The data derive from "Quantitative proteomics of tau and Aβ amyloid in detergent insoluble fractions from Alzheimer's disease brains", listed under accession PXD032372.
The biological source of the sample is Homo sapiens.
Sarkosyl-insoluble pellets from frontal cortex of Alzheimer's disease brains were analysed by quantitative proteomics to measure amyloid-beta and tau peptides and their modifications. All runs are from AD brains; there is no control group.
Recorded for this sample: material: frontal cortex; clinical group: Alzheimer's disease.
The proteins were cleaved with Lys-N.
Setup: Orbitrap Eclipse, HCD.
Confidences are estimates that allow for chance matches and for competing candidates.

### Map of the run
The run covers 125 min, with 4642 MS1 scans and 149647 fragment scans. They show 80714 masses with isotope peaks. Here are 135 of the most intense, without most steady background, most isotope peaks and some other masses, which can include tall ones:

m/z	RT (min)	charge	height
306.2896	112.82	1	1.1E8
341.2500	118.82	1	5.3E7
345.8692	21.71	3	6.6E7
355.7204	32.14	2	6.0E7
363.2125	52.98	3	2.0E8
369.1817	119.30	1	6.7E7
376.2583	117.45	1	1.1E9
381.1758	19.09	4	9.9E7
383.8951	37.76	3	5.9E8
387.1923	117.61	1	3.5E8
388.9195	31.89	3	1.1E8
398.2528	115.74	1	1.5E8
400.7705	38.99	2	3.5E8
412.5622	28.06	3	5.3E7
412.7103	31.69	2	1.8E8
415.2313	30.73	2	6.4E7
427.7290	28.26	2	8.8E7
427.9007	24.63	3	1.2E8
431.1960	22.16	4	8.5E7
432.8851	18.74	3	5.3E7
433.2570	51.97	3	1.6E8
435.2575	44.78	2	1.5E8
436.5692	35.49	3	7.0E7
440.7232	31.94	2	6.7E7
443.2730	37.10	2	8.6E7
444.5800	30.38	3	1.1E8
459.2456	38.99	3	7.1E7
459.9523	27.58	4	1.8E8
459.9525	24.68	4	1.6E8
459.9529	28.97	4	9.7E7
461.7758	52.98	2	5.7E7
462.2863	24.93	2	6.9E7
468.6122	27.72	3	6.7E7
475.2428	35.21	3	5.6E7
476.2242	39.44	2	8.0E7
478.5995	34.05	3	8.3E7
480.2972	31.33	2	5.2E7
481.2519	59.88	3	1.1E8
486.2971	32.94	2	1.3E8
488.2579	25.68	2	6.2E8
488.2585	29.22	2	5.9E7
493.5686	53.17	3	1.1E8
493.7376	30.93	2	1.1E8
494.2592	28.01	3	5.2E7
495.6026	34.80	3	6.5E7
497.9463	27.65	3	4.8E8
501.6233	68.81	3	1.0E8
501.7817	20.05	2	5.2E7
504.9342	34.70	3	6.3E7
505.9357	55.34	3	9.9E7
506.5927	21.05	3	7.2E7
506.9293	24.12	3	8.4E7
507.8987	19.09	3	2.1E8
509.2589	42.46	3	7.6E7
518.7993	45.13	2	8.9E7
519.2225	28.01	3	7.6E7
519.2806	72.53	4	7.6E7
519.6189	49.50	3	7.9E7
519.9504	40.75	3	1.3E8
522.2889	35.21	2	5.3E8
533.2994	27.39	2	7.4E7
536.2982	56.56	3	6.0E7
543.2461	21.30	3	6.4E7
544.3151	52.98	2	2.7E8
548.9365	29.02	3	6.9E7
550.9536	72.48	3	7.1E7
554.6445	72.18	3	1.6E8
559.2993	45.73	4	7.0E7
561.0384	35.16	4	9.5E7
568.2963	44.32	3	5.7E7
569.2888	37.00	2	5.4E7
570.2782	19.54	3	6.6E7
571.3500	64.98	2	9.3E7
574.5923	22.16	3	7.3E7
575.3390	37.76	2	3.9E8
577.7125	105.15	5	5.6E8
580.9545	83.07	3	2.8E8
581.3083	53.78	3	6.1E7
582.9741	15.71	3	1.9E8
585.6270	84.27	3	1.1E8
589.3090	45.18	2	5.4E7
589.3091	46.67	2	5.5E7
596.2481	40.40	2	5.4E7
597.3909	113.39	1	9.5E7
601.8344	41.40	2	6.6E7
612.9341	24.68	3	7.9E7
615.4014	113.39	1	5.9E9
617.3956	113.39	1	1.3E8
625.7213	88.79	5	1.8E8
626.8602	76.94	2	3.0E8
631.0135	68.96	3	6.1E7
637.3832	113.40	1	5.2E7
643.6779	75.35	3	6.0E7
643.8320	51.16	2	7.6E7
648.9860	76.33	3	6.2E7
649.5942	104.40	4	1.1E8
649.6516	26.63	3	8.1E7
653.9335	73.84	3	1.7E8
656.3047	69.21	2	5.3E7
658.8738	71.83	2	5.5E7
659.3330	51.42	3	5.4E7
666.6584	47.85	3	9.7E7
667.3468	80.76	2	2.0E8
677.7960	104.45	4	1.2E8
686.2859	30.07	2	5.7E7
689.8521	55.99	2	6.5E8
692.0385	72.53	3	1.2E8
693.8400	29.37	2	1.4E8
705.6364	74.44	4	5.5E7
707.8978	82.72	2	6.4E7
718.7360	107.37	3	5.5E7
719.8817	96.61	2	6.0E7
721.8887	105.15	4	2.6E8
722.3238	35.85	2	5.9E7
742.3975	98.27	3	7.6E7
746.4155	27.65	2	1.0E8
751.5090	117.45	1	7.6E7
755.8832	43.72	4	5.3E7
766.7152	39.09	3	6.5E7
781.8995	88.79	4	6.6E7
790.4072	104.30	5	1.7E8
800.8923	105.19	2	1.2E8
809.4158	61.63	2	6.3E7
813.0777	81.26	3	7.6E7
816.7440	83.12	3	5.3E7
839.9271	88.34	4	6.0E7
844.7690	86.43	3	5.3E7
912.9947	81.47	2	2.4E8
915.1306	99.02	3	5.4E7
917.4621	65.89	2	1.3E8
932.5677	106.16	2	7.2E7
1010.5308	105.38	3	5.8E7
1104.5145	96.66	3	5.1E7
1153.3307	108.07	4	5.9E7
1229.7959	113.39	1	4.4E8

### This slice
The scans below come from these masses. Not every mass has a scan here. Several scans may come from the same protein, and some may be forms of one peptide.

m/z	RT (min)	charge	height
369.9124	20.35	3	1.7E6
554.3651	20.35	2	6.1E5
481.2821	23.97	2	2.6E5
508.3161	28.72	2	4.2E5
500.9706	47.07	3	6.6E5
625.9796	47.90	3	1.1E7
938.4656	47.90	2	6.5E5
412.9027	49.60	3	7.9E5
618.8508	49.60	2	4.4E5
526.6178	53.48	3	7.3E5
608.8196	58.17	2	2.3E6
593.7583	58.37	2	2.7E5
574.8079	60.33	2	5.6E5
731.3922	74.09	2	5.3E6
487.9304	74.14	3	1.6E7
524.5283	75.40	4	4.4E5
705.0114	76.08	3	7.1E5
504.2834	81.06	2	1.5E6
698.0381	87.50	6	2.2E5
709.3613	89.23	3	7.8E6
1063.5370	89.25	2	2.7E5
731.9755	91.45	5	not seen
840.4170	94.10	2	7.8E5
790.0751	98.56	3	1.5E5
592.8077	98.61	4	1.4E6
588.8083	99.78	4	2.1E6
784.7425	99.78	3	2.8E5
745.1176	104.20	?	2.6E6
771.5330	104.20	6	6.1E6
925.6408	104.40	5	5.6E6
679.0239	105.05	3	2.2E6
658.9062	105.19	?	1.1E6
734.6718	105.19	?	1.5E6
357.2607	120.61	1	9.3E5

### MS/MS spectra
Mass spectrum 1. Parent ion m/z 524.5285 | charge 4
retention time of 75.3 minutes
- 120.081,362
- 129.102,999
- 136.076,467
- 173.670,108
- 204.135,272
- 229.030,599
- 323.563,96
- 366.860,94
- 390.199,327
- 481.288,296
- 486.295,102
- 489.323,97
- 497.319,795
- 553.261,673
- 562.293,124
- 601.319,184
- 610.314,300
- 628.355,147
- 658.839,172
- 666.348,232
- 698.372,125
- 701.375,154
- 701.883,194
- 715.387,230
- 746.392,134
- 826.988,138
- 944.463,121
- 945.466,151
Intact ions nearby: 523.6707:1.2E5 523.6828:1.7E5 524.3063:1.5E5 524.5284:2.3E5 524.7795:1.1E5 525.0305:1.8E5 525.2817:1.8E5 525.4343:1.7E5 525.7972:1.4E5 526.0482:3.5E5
Peaks accounted for:
y2: 204.135
y4: 390.199
y5: 553.261
y6: 666.348
b8: 944.463
b10++: 610.314
b11++: 658.839
b12++: 715.387
y1-H2O: 129.102
y13-NH3++: 746.392
b10-H2O++: 601.319
imm F: 120.081
imm Y: 136.076
Peptide: KTIEDEDLKFPLIYGEGK
Match confidence: high, 90%

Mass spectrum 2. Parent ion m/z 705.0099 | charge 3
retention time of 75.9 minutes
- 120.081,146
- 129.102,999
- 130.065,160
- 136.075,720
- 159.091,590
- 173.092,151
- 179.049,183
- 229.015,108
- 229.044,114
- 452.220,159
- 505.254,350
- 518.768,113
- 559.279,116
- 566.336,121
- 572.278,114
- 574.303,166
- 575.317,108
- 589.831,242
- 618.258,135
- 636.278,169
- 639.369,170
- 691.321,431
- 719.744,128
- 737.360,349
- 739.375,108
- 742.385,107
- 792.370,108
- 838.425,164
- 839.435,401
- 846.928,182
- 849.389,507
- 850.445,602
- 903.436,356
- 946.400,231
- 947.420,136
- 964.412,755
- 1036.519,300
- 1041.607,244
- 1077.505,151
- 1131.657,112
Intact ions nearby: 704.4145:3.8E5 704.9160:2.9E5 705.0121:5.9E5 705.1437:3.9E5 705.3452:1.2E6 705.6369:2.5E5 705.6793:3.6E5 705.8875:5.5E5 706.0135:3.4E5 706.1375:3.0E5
Peaks accounted for:
y1: 179.049
y4: 505.254
y6: 691.321
y7: 792.370
y8: 849.389
y9: 964.412
y10: 1077.505
b5: 574.303
b6: 737.360
b7: 850.445
b8: 1036.519
b8++: 518.768
b9++: 575.317
y9-H2O: 946.400
imm Y: 136.075
imm W: 159.091
Peptide: KVQAM[Oxidation]YIWIDGTGEGLRC[Carbamidomethyl]
Match confidence: very high, 99%

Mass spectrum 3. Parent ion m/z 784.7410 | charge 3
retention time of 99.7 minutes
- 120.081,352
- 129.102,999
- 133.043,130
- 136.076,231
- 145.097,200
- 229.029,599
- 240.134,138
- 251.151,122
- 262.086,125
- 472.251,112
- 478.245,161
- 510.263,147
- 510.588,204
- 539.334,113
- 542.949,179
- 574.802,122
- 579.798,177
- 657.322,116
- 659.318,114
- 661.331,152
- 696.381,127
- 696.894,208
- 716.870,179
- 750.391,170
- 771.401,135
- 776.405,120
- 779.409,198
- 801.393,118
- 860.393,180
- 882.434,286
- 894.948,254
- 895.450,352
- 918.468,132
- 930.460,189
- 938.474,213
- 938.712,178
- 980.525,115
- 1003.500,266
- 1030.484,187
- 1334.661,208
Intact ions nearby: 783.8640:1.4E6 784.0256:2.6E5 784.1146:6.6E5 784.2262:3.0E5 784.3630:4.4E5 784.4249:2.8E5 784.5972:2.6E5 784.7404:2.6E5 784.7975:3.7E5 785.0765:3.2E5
Peaks accounted for:
y8: 918.468
b7: 860.393
b9: 1030.484
b10++: 579.798
b11++: 661.331
b15++: 882.434
b17++: 1003.500
b16-NH3++: 930.460
imm Y: 136.076
Peptide: KAMREEN[Deamidated]GLKYIEEAIEKLS
Match confidence: high, 85%

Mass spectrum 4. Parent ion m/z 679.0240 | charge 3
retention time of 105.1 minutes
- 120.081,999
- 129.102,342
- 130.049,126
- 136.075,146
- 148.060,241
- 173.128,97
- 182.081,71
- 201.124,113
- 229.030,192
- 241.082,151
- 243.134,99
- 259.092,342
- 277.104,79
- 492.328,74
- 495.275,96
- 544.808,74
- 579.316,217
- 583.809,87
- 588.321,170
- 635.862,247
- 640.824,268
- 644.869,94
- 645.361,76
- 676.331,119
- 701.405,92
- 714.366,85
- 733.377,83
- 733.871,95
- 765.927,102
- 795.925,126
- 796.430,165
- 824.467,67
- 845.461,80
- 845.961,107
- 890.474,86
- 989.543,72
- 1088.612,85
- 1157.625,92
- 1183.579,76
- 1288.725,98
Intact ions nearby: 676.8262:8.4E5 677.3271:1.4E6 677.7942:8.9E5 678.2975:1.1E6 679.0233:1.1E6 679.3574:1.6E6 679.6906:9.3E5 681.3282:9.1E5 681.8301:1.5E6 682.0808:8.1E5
Peaks accounted for:
y1: 148.060
y2: 277.104
b4: 492.328
b8: 890.474
b9: 989.543
b9++: 495.275
b10: 1088.612
b10++: 544.808
b11++: 588.321
b12: 1288.725
b12++: 644.869
b13++: 701.405
b14++: 765.927
y1-H2O: 130.049
y2-H2O: 259.092
b11-H2O: 1157.625
b11-H2O++: 579.316
b12-H2O++: 635.862
Peptide: KLHLPADDVVSIIEEVEE
Match confidence: very high, 99%

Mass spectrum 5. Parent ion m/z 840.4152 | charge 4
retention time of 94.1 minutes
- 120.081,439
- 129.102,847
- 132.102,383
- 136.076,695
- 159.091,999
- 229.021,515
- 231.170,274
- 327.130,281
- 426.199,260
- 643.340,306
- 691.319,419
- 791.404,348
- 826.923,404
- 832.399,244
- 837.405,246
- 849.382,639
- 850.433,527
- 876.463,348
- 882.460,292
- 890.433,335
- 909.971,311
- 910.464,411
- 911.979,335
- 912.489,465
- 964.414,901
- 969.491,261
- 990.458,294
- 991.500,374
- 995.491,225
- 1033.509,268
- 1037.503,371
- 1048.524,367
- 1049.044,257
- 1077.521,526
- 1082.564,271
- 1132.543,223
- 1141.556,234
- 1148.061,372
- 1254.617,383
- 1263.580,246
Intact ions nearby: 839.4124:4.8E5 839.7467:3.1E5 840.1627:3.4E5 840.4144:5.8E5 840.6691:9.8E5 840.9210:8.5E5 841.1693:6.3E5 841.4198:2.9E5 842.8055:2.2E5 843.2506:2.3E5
Peaks accounted for:
y6: 691.319
y8: 849.382
y9: 964.414
y10: 1077.521
y11: 1263.580
y22++: 1254.617
b7: 850.433
b16++: 909.971
b17++: 991.500
b2-H2O++: 120.081
imm Y: 136.076
imm W: 159.091
Peptide: KQVYMSLPQGEKVQAMYIWIDGTGEGLRC[Carbamidomethyl] picked at isotope +1
Match confidence: high, 85%

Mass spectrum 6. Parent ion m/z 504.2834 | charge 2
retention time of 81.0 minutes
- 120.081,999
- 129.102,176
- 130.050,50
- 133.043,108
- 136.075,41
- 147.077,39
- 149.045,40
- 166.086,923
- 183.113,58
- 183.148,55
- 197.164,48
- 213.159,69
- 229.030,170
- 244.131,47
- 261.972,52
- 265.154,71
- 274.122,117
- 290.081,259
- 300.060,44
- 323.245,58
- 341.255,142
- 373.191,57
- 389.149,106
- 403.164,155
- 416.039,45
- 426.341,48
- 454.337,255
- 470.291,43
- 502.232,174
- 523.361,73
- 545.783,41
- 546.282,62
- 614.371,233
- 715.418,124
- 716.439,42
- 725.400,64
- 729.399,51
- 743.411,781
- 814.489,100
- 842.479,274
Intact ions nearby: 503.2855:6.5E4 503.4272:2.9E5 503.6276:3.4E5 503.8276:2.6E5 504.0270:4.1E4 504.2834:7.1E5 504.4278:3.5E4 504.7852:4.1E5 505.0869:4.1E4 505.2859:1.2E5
Peaks accounted for:
y1: 166.086
y2: 265.154
b3: 341.255
b4: 454.337
b5: 614.371
b6: 743.411
b7: 842.479
b3-H2O: 323.245
b6-H2O: 725.400
a4: 426.341
a6: 715.418
a7: 814.489
LV internal: 213.159
LC[Carbamidomethyl] internal: 274.122
C[Carbamidomethyl]E internal: 290.081
VLC[Carbamidomethyl] internal: 373.191
C[Carbamidomethyl]EV internal: 389.149
LC[Carbamidomethyl]E internal: 403.164
VLC[Carbamidomethyl]E internal: 502.232
imm F: 120.081
imm C(cam): 133.043
Peptide: KLVLC[Carbamidomethyl]EVF
Match confidence: very high, 99%

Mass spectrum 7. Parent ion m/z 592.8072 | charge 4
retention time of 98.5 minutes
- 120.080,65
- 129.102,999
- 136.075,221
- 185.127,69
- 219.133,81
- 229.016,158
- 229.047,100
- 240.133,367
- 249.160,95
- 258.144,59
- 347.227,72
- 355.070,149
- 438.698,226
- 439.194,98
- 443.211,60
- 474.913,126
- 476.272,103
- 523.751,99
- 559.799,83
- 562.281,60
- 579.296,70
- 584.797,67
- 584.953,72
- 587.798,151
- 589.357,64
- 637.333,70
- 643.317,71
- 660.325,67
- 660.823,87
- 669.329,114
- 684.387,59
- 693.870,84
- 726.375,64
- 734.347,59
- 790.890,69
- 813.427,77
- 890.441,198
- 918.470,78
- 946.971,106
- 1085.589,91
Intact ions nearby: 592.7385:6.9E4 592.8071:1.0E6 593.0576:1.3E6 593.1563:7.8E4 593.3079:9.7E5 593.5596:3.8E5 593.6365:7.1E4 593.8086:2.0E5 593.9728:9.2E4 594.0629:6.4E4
Relative to scan 3, this peptide measures about 16.00 Da heavier. The peaks in common include that scan's y8. Shifted by that mass, divided by the ion's charge: that scan's b10++ to 587.798, b11++ to 669.329, b15++ to 890.441.
Peaks accounted for:
y2: 219.133
y3: 347.227
y4: 476.272
y5: 589.357
y8: 918.470
b7++: 438.698
b9++: 523.751
b10++: 587.798
b11++: 669.329
b15++: 890.441
b16++: 946.971
b11-H2O++: 660.325
b11-NH3++: 660.823
IEEA internal: 443.211
imm Y: 136.075
Peptide: KAM[Oxidation]REEN[Deamidated]GLKYIEEAIEKLS
Match confidence: high, 85%

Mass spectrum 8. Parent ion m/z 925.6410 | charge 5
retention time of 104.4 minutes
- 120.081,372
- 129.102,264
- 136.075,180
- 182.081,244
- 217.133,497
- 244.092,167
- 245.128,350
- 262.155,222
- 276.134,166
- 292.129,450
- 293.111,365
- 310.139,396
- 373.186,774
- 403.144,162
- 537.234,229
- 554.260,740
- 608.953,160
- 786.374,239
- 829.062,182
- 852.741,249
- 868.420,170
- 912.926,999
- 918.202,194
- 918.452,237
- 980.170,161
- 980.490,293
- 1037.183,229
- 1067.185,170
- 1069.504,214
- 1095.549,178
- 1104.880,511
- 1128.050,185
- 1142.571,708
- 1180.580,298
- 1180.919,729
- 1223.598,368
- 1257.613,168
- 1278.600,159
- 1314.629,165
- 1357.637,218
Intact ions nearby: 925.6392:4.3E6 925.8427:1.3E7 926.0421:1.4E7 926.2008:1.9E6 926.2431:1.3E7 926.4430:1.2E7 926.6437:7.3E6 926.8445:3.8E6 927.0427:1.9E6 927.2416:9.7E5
Peaks accounted for:
y1: 182.081
y2: 310.139
y4: 554.260
b2++: 129.102
b7: 868.420
b15++: 912.926
b15+++: 608.953
b21+++: 829.062
b22++: 1278.600
b22+++: 852.741
b25+++: 980.170
b27+++: 1067.185
b28+++: 1104.880
b29+++: 1142.571
b30+++: 1180.580
b31+++: 1223.598
b34+++: 1314.629
b35+++: 1357.637
y2-H2O: 292.129
y2-NH3: 293.111
y4-NH3: 537.234
b18-H2O++: 1069.504
PF-CO internal: 217.133
NE internal: 244.092
PF internal: 245.128
FQ internal: 276.134
PFQ internal: 373.186
ETGD internal: 403.144
imm F: 120.081
imm Y: 136.075
b30+++ 13C: 1180.919
Peptide: KKGYFEDRRPSANC[Carbamidomethyl]DPFSVTEALIRTC[Carbamidomethyl]LLNETGDEPFQY
Match confidence: high, 90%

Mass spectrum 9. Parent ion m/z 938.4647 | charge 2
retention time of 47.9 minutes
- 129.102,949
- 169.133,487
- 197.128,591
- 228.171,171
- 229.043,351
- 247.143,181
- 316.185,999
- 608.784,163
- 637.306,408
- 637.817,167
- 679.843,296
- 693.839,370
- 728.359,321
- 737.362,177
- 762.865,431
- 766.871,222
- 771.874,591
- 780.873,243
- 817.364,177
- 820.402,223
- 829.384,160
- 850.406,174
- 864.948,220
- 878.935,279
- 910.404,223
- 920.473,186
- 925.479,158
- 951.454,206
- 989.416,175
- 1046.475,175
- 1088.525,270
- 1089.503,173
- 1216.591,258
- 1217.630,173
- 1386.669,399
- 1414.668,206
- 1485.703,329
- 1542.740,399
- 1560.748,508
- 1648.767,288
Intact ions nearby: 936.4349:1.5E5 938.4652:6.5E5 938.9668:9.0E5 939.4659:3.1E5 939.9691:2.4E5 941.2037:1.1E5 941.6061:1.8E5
Peaks accounted for:
y3: 316.185
y9: 925.479
y13: 1414.668
y14: 1485.703
y15: 1648.767
b2: 228.171
b7: 850.406
b8: 951.454
b9: 1088.525
b10: 1216.591
b10++: 608.784
b11++: 637.306
b12: 1386.669
b12++: 693.839
b13++: 737.362
b14: 1560.748
b14++: 780.873
b16++: 878.935
b13-H2O++: 728.359
b14-H2O: 1542.740
b14-H2O++: 771.874
b15-H2O++: 820.402
PV-CO internal: 169.133
PV internal: 197.128
Peptide: KVYAC[Carbamidomethyl]EVTHQGLSSPVT
Match confidence: very high, 99%

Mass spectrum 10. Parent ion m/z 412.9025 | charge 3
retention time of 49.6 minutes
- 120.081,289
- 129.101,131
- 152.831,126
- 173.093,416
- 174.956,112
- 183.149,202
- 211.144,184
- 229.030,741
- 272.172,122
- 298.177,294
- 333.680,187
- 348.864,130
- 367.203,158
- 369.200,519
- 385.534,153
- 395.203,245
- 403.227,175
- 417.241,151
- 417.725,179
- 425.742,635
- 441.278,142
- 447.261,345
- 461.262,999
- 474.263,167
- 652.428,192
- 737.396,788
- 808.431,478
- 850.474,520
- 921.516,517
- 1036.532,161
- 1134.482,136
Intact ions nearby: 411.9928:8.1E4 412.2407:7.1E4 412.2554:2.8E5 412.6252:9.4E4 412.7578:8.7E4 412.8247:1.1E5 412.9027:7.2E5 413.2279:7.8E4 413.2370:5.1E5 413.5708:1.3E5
Peaks accounted for:
b3: 367.203
b6++: 333.680
b7: 737.396
b7++: 369.200
b8: 850.474
b8++: 425.742
b9: 921.516
b9++: 461.262
y3-H2O: 298.177
PL-CO internal: 183.149
PL internal: 211.144
Peptide: KTHLGEALAPLS
Match confidence: high, 90%

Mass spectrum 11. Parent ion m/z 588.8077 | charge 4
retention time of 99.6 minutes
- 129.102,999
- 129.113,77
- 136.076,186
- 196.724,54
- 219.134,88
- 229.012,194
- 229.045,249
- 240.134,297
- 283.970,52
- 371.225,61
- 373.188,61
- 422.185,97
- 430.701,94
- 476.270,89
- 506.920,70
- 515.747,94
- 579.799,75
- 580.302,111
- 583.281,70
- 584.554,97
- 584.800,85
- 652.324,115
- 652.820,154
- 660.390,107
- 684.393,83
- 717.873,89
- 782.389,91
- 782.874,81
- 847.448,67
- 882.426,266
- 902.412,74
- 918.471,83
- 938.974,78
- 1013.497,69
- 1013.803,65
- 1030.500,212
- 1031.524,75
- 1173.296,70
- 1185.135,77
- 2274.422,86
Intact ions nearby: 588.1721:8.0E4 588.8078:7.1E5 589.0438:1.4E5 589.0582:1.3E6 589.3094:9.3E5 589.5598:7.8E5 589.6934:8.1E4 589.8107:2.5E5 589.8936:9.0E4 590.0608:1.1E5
The same neutral mass as scan 3, in a different charge state and at about the same time. The peaks in common include that scan's b9, b10++, b15++ and y8.
Peaks accounted for:
y2: 219.134
y4: 476.270
y6: 660.390
y8: 918.471
b6++: 373.188
b7++: 430.701
b9: 1030.500
b9++: 515.747
b10++: 579.799
b12++: 717.873
b13++: 782.389
b15++: 882.426
b16++: 938.974
b7-NH3++: 422.185
b11-H2O++: 652.324
b11-NH3++: 652.820
parent-NH3++++: 584.554
IEK internal: 371.225
imm R: 129.113
imm Y: 136.076
parent-NH3++++ 13C: 584.800
Peptide: KAMREEN[Deamidated]GLKYIEEAIEKLS
Match confidence: very high, 98%

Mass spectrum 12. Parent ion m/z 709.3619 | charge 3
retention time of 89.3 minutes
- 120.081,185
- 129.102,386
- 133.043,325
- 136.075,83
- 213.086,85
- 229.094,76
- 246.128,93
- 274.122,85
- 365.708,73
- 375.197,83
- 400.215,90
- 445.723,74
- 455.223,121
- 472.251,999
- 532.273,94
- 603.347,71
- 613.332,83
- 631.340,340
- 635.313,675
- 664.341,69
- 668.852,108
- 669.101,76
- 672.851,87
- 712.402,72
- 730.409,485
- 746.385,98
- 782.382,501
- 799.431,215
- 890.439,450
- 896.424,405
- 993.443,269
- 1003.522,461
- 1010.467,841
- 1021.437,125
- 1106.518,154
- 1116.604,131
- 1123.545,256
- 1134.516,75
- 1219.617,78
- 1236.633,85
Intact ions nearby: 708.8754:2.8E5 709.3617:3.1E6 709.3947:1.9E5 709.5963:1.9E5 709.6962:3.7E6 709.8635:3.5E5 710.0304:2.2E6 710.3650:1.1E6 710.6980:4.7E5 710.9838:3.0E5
Peaks accounted for:
y3: 375.197
y4: 472.251
y5: 635.313
y6: 782.382
y7: 896.424
y8: 1010.467
y9: 1123.545
y10: 1236.633
b6: 532.273
b7: 631.340
b8: 730.409
b8++: 365.708
b9: 890.439
b9++: 445.723
b10: 1003.522
b11: 1116.604
b13++: 672.851
b14++: 746.385
y4-NH3: 455.223
y8-NH3: 993.443
y9-NH3: 1106.518
y10-NH3: 1219.617
b7-H2O: 613.332
b8-H2O: 712.402
b13-NH3++: 664.341
a7: 603.347
NN internal: 229.094
C[Carbamidomethyl]L-CO internal: 246.128
C[Carbamidomethyl]L internal: 274.122
imm F: 120.081
imm C(cam): 133.043
imm Y: 136.075
Peptide: KSGTASVVC[Carbamidomethyl]LLNNFYPREA
Match confidence: very high, 99%

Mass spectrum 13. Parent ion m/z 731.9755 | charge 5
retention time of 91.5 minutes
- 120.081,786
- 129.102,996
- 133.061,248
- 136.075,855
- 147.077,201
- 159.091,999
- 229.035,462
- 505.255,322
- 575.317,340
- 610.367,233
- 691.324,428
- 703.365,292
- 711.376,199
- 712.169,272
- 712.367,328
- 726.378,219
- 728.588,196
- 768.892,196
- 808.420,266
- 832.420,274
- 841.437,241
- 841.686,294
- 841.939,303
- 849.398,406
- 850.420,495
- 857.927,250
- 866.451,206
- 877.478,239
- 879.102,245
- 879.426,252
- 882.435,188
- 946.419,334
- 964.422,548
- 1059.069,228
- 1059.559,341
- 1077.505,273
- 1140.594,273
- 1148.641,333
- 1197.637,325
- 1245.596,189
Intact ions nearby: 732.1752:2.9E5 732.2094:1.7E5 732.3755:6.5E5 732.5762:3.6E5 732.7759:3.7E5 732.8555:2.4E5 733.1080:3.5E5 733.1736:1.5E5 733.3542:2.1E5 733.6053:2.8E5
Compared with scan 2, the neutral mass is about 1542.83 Da heavier. Shared peaks include that scan's y4, y6, y8, y9 and y10.
Peaks accounted for:
y4: 505.255
y6: 691.324
y8: 849.398
y9: 964.422
y10: 1077.505
b10: 1148.641
b19++: 1059.069
b20++: 1140.594
y9-H2O: 946.419
y22-H2O++: 1245.596
imm Y: 136.075
imm W: 159.091
Peptide: KGIKQVYMSLPQGEKVQAMYIWIDGTGEGLRC[Carbamidomethyl]
Match confidence: high, 90%

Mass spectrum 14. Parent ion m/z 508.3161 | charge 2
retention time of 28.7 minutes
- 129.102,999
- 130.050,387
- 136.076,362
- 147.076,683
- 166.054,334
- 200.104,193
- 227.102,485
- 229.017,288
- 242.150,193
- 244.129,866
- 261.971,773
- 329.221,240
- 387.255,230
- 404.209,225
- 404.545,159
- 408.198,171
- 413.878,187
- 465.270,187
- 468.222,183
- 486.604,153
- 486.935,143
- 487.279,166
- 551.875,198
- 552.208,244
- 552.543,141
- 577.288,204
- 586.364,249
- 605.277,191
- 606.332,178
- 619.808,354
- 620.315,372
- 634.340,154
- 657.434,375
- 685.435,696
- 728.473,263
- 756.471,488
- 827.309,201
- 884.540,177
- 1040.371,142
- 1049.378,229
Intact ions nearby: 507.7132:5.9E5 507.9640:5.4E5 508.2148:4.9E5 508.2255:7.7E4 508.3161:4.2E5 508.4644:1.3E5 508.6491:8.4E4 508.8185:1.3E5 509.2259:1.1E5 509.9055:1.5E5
Peaks accounted for:
b5: 586.364
b6: 685.435
b7: 756.471
b8: 884.540
y2-H2O: 242.150
a7: 728.473
Peptide: KRTTVVAQL
Match confidence: moderate, 80%

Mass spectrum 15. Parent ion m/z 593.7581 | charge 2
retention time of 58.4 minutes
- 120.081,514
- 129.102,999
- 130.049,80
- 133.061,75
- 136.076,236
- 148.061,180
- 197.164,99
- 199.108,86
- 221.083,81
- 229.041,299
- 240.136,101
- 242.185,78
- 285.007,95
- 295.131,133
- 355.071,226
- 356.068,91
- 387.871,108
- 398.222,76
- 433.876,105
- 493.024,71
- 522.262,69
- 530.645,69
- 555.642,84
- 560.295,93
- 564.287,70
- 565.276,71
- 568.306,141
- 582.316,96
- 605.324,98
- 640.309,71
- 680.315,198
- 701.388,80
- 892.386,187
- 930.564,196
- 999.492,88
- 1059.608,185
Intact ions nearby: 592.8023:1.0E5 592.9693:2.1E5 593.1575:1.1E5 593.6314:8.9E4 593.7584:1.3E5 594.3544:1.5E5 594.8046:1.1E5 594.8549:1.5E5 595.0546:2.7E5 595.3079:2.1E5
Peaks accounted for:
y1: 148.061
y2: 295.131
b2: 242.185
b4: 565.276
b5: 680.315
b7: 892.386
y1-H2O: 130.049
imm F: 120.081
imm Y: 136.076
Peptide: KLC[Carbamidomethyl]YDPDFE
Match confidence: very high, 99%

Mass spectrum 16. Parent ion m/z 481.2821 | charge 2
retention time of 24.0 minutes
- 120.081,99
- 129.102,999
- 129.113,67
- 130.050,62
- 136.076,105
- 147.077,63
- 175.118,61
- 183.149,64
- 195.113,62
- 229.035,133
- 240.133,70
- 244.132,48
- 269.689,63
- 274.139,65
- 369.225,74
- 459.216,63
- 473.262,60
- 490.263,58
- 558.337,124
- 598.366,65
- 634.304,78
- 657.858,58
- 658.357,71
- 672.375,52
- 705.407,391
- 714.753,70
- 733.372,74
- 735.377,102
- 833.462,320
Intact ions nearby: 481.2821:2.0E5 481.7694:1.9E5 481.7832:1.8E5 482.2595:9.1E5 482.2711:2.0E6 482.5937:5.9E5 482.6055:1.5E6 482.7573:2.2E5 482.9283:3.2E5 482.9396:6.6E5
Peaks accounted for:
y1: 175.118
y5: 558.337
y6: 705.407
y7: 833.462
b2-NH3: 240.133
imm F: 120.081
imm R: 129.113
Peptide: KQFAQALR
Match confidence: high, 95%

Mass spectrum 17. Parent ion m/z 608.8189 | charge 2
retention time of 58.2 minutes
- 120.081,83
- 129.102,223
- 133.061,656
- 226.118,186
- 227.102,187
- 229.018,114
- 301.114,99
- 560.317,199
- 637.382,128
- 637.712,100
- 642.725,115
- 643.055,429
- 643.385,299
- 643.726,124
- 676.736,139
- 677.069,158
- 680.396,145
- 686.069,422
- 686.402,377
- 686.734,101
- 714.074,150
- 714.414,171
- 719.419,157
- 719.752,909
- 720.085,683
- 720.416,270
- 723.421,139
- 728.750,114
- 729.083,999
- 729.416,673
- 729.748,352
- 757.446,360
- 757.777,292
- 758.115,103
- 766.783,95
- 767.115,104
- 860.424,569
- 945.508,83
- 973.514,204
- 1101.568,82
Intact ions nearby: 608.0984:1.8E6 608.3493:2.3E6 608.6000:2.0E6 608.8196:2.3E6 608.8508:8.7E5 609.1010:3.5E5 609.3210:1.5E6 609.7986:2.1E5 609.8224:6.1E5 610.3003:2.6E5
Peaks accounted for:
b5: 560.317
b8: 860.424
b9: 973.514
b10: 1101.568
y2-NH3: 227.102
b2-NH3: 226.118
imm F: 120.081
Peptide: KNFGIGQDIQP
Match confidence: high, 90%

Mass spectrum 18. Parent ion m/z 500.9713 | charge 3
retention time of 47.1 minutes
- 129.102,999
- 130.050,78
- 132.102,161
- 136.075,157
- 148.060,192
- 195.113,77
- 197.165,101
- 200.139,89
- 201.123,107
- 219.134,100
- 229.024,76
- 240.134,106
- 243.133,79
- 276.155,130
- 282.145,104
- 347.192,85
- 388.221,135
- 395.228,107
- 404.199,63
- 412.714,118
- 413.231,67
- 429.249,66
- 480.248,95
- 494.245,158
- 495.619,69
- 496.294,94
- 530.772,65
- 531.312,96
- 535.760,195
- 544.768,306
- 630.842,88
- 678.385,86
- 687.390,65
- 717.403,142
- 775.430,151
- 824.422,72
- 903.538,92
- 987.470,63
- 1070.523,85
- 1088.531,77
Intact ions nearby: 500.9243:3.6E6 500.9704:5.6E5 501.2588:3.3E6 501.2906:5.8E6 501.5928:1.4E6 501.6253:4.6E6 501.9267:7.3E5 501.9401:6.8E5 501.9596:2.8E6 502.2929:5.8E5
Peaks accounted for:
y1: 132.102
y2: 219.134
y3: 347.192
b2++: 129.102
y2-H2O: 201.123
y11-NH3++: 678.385
Peptide: KKLRSNWKIQSL
Match confidence: high, 90%

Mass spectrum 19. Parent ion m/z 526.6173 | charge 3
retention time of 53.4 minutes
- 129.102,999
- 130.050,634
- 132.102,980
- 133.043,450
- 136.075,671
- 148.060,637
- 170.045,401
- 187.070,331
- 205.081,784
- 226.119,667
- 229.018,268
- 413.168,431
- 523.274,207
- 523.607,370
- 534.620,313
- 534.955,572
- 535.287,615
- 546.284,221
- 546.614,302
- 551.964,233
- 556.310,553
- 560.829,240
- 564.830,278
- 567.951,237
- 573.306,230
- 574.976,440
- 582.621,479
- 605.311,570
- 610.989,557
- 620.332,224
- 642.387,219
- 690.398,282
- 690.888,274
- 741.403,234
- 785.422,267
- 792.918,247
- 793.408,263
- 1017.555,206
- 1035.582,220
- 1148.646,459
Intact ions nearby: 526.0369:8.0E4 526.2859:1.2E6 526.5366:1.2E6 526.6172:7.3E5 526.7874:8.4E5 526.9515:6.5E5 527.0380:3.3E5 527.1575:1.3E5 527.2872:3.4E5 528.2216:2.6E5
Peaks accounted for:
y1: 148.060
y2: 205.081
b9: 1035.582
b10: 1148.646
y1-H2O: 130.050
y2-H2O: 187.070
y4-NH3: 413.168
b9-H2O: 1017.555
imm Y: 136.075
Peptide: KGIKQVYMSLPQGE
Match confidence: high, 90%

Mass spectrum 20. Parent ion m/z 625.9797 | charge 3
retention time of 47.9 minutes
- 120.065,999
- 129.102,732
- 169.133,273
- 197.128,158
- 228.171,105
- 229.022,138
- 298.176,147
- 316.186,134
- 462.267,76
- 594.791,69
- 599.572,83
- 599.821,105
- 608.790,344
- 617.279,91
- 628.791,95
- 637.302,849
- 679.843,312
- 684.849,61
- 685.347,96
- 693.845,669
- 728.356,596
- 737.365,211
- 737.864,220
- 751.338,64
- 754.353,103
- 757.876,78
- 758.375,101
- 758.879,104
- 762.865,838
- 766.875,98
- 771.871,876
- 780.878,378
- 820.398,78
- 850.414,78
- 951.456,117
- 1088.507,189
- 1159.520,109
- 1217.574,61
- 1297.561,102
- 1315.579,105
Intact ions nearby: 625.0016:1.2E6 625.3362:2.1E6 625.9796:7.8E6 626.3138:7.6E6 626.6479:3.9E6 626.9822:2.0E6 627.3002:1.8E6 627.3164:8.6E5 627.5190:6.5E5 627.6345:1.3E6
The same neutral mass as scan 9, in a different charge state and at about the same time. Shared peaks include scan 9's b8, b9, b10++, b11++, b12++, b13++, b14++ and y3.
Peaks accounted for:
y1: 120.065
y3: 316.186
b2: 228.171
b4: 462.267
b6: 751.338
b7: 850.414
b8: 951.456
b9: 1088.507
b10++: 608.790
b11++: 637.302
b12++: 693.845
b13++: 737.365
b14++: 780.878
y3-H2O: 298.176
b11-NH3++: 628.791
b12-H2O++: 684.849
b13-H2O++: 728.356
b14-H2O++: 771.871
b15-H2O++: 820.398
PV-CO internal: 169.133
PV internal: 197.128
b12-H2O++ 13C: 685.347
b13++ 13C: 737.864
Peptide: KVYAC[Carbamidomethyl]EVTHQGLSSPVT
Match confidence: very high, 99%

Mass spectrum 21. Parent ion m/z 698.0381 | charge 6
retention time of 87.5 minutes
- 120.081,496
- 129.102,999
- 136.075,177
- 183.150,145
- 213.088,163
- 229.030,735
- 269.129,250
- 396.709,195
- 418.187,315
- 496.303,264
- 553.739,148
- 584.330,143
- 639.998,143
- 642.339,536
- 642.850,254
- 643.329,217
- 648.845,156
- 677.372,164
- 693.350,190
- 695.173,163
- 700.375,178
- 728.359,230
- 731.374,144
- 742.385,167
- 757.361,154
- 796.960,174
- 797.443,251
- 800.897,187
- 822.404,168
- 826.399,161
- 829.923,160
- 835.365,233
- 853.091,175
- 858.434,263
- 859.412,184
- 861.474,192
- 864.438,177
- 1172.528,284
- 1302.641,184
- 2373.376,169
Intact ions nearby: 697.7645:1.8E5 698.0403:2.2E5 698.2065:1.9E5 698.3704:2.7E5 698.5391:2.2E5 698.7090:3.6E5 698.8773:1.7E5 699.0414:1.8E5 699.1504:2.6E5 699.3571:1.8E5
Peaks accounted for: nothing assigned
Peptide: unassigned

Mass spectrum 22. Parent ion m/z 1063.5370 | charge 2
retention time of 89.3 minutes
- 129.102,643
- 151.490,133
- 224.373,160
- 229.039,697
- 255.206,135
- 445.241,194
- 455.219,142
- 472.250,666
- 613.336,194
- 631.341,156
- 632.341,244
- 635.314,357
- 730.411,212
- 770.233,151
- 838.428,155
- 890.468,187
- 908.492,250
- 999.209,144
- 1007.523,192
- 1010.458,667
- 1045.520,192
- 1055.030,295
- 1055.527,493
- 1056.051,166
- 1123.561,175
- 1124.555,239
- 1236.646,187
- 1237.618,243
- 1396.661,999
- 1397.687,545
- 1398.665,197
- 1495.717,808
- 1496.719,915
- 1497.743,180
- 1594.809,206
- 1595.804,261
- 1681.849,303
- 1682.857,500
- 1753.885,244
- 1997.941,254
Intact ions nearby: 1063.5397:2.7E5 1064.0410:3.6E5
Same neutral mass as scan 12, in a different charge state and at about the same time. Shared peaks include scan 12's b7, b8, y4, y5, y8, y9 and y10.
Peaks accounted for:
y4: 472.250
y5: 635.314
y8: 1010.458
y9: 1123.561
y10: 1236.646
y11: 1396.661
y12: 1495.717
y13: 1594.809
y14: 1681.849
y18: 1997.941
b5: 445.241
b7: 631.341
b8: 730.411
y4-NH3: 455.219
b7-H2O: 613.336
parent-NH3++: 1055.030
parent-NH3++ 13C: 1055.527
y9 13C: 1124.555
y12 13C: 1496.719
y13 13C: 1595.804
y14 13C: 1682.857
Peptide: KSGTASVVC[Carbamidomethyl]LLNNFYPREA
Match confidence: very high, 99%

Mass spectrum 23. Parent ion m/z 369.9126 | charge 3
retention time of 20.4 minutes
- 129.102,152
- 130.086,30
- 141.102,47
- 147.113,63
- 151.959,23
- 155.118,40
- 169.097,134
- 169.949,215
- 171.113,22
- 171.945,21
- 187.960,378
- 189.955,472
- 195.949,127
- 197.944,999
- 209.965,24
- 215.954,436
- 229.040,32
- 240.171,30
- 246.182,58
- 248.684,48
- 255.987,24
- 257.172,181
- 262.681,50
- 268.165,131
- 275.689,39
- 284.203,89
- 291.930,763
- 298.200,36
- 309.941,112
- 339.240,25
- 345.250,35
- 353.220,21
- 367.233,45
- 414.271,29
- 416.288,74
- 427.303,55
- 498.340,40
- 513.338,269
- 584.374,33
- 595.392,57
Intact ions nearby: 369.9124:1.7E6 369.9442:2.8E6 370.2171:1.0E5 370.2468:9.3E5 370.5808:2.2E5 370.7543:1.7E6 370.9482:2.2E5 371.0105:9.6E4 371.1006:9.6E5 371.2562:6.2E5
Peaks accounted for:
y1: 147.113
y2: 246.182
y3: 345.250
y4: 416.288
y5: 513.338
y5++: 257.172
y6: 584.374
b2++: 129.102
b4: 427.303
b5++: 262.681
b6: 595.392
b6++: 298.200
y1-NH3: 130.086
b2-NH3: 240.171
b3-NH3: 339.240
VAP internal: 268.165
PAVV internal: 367.233
Peptide: KKVAPAPAVVK
Match confidence: very high, 99%

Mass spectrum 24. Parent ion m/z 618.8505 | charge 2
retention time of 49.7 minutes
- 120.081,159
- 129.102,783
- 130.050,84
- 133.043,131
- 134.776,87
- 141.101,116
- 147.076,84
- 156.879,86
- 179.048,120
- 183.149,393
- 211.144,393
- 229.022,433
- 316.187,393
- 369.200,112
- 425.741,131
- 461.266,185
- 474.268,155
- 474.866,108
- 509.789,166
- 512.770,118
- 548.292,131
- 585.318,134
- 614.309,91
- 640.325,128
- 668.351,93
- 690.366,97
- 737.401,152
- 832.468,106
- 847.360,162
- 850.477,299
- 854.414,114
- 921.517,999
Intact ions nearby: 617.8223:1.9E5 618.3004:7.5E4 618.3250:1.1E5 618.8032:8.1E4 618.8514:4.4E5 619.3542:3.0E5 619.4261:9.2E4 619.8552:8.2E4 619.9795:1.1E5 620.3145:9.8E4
The same neutral mass as scan 10, in a different charge state and at about the same time. Recurring here: that scan's b7, b7++, b8, b8++, b9 and b9++.
Peaks accounted for:
y3: 316.187
b7: 737.401
b7++: 369.200
b8: 850.477
b8++: 425.741
b9: 921.517
b9++: 461.266
b10++: 509.789
b8-H2O: 832.468
Peptide: KTHLGEALAPLS
Match confidence: high, 90%

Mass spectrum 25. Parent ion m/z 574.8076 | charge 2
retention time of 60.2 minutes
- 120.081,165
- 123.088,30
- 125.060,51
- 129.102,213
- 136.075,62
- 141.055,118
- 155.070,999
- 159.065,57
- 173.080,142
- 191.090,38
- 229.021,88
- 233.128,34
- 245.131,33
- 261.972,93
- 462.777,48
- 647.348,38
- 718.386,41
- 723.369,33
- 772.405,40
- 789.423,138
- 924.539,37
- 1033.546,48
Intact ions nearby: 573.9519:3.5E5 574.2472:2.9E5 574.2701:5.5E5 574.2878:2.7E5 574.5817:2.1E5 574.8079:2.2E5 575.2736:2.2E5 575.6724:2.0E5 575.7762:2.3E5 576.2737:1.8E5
Peaks accounted for:
b6: 647.348
b7: 718.386
b8: 789.423
b10: 1033.546
y2-H2O: 245.131
b8-NH3: 772.405
imm F: 120.081
imm Y: 136.075
Peptide: KAYQGVAAPFP
Match confidence: high, 90%

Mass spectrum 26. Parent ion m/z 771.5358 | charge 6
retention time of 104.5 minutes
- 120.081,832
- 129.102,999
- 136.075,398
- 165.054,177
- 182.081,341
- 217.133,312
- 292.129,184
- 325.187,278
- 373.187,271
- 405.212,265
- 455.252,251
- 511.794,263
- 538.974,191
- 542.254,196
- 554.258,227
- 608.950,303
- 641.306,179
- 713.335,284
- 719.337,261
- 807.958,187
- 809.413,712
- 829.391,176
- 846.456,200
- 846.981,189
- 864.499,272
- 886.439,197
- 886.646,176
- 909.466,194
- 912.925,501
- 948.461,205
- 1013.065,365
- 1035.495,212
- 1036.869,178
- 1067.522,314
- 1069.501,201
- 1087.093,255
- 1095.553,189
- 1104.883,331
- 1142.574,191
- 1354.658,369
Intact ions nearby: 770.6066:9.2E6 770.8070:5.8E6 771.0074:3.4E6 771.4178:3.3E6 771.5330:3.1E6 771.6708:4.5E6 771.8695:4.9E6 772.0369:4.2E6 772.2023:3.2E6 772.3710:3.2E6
Same neutral mass as scan 8, in a different charge state and at about the same time. Recurring here: that scan's b2++, b15++, b15+++, b28+++, b29+++, y1 and y4.
Peaks accounted for:
y1: 182.081
y4: 554.258
b2++: 129.102
b15++: 912.925
b15+++: 608.950
b16+++: 641.306
b18+++: 719.337
b28+++: 1104.883
b29+++: 1142.574
y2-H2O: 292.129
b18-H2O++: 1069.501
PFQ internal: 373.187
imm F: 120.081
imm Y: 136.075
Peptide: KKGYFEDRRPSANC[Carbamidomethyl]DPFSVTEALIRTC[Carbamidomethyl]LLNETGDEPFQY
Match confidence: low, 60%

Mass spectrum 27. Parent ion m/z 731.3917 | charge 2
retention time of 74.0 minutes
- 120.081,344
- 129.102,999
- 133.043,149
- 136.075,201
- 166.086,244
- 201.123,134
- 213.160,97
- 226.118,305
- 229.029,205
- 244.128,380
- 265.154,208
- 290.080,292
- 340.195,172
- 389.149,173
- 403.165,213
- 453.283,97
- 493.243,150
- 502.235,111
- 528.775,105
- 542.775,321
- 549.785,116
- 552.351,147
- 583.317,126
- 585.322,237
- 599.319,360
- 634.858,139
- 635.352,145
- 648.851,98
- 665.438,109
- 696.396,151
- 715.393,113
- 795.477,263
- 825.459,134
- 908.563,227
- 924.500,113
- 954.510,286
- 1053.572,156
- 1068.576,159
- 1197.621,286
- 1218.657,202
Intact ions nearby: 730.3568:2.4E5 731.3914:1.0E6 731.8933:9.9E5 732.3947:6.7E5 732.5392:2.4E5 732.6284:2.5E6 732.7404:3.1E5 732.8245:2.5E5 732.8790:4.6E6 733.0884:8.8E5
Relative to scan 6, the neutral mass is about 454.22 Da heavier. Recurring here: that scan's y1 and y2. Shifted by that mass: scan 6's b3 to 795.477 (b7 here), b4 to 908.563 (b8 here), b5 to 1068.576 (b9 here), b6 to 1197.621 (b10 here).
Peaks accounted for:
y1: 166.086
y2: 265.154
y10: 1218.657
b2: 244.128
b5: 583.317
b6: 696.396
b7: 795.477
b8: 908.563
b9: 1068.576
b10: 1197.621
b10++: 599.319
b11++: 648.851
b2-H2O: 226.118
b6-NH3++: 340.195
LV internal: 213.160
C[Carbamidomethyl]E internal: 290.080
C[Carbamidomethyl]EV internal: 389.149
LC[Carbamidomethyl]E internal: 403.165
PNKL internal: 453.283
VLC[Carbamidomethyl]E internal: 502.235
PNKLV internal: 552.351
imm F: 120.081
imm C(cam): 133.043
Peptide: KDPNKLVLC[Carbamidomethyl]EVF
Match confidence: very high, 99%

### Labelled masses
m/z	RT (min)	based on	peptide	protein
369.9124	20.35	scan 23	KKVAPAPAVVK	RPL7A
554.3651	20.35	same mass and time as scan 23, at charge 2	KKVAPAPAVVK	RPL7A
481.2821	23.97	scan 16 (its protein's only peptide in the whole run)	KQFAQALR	PFKFB2 (rests on one peptide)
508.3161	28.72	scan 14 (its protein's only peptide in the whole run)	KRTTVVAQL (uncertain)	EIF3E, if the peptide is right (rests on one peptide)
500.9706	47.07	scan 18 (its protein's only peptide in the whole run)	KKLRSNWKIQSL	IFT52 (rests on one peptide)
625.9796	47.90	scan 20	KVYAC[Carbamidomethyl]EVTHQGLSSPVT	IGKC (or a close relative)
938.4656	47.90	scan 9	KVYAC[Carbamidomethyl]EVTHQGLSSPVT	IGKC (or a close relative)
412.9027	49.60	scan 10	KTHLGEALAPLS	VGF
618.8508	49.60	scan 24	KTHLGEALAPLS	VGF
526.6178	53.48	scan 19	KGIKQVYMSLPQGE	GLUL
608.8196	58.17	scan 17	KNFGIGQDIQP	RPL7A
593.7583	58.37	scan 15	KLC[Carbamidomethyl]YDPDFE	GSTM2
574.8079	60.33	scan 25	KAYQGVAAPFP	VGF
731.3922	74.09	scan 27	KDPNKLVLC[Carbamidomethyl]EVF	GLUL
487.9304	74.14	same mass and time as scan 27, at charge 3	KDPNKLVLC[Carbamidomethyl]EVF	GLUL
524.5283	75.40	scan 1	KTIEDEDLKFPLIYGEGK	PPM1H
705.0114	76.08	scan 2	KVQAM[Oxidation]YIWIDGTGEGLRC[Carbamidomethyl]	GLUL
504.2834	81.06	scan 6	KLVLC[Carbamidomethyl]EVF	GLUL
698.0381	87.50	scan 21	unknown	-
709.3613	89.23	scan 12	KSGTASVVC[Carbamidomethyl]LLNNFYPREA	IGKC (or a close relative)
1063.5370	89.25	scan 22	KSGTASVVC[Carbamidomethyl]LLNNFYPREA	IGKC (or a close relative)
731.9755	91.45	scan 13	KGIKQVYMSLPQGEKVQAMYIWIDGTGEGLRC[Carbamidomethyl]	GLUL
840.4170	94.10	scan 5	KQVYMSLPQGEKVQAMYIWIDGTGEGLRC[Carbamidomethyl] picked at isotope +1	GLUL
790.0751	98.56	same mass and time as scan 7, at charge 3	KAM[Oxidation]REEN[Deamidated]GLKYIEEAIEKLS	GLUL
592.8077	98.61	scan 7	KAM[Oxidation]REEN[Deamidated]GLKYIEEAIEKLS	GLUL
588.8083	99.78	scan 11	KAMREEN[Deamidated]GLKYIEEAIEKLS	GLUL
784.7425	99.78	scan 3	KAMREEN[Deamidated]GLKYIEEAIEKLS	GLUL
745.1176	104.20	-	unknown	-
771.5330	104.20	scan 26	KKGYFEDRRPSANC[Carbamidomethyl]DPFSVTEALIRTC[Carbamidomethyl]LLNETGDEPFQY (uncertain)	GLUL, if the peptide is right
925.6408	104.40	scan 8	KKGYFEDRRPSANC[Carbamidomethyl]DPFSVTEALIRTC[Carbamidomethyl]LLNETGDEPFQY	GLUL
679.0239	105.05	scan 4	KLHLPADDVVSIIEEVEE	VGF
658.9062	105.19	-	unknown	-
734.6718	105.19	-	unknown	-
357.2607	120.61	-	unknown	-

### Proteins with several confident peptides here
- Scans 2, 3, 5, 6, 7, 8, 11, 13, 19 and 27: 8 peptides of Glutamine synthetase (GLUL, P15104). These scans cover residues 11-42, 91-102, 259-278 and 333-371 of its 373 residues. Scan 26 may belong here too.
- Scans 4, 10, 24 and 25: 3 peptides of Neurosecretory protein VGF (VGF, O15240). These scans cover residues 255-277 and 461-478 of its 615 residues.
- Scans 9, 12, 20 and 22: 2 peptides of Immunoglobulin kappa constant (IGKC, P01834). These scans cover residues 19-37 and 83-99 of its 107 residues. Each could also come from a close relative.
- Scans 17 and 23: 2 peptides of Large ribosomal subunit protein eL8 (RPL7A, P62424). These scans cover residues 10-20 and 37-47 of its 266 residues.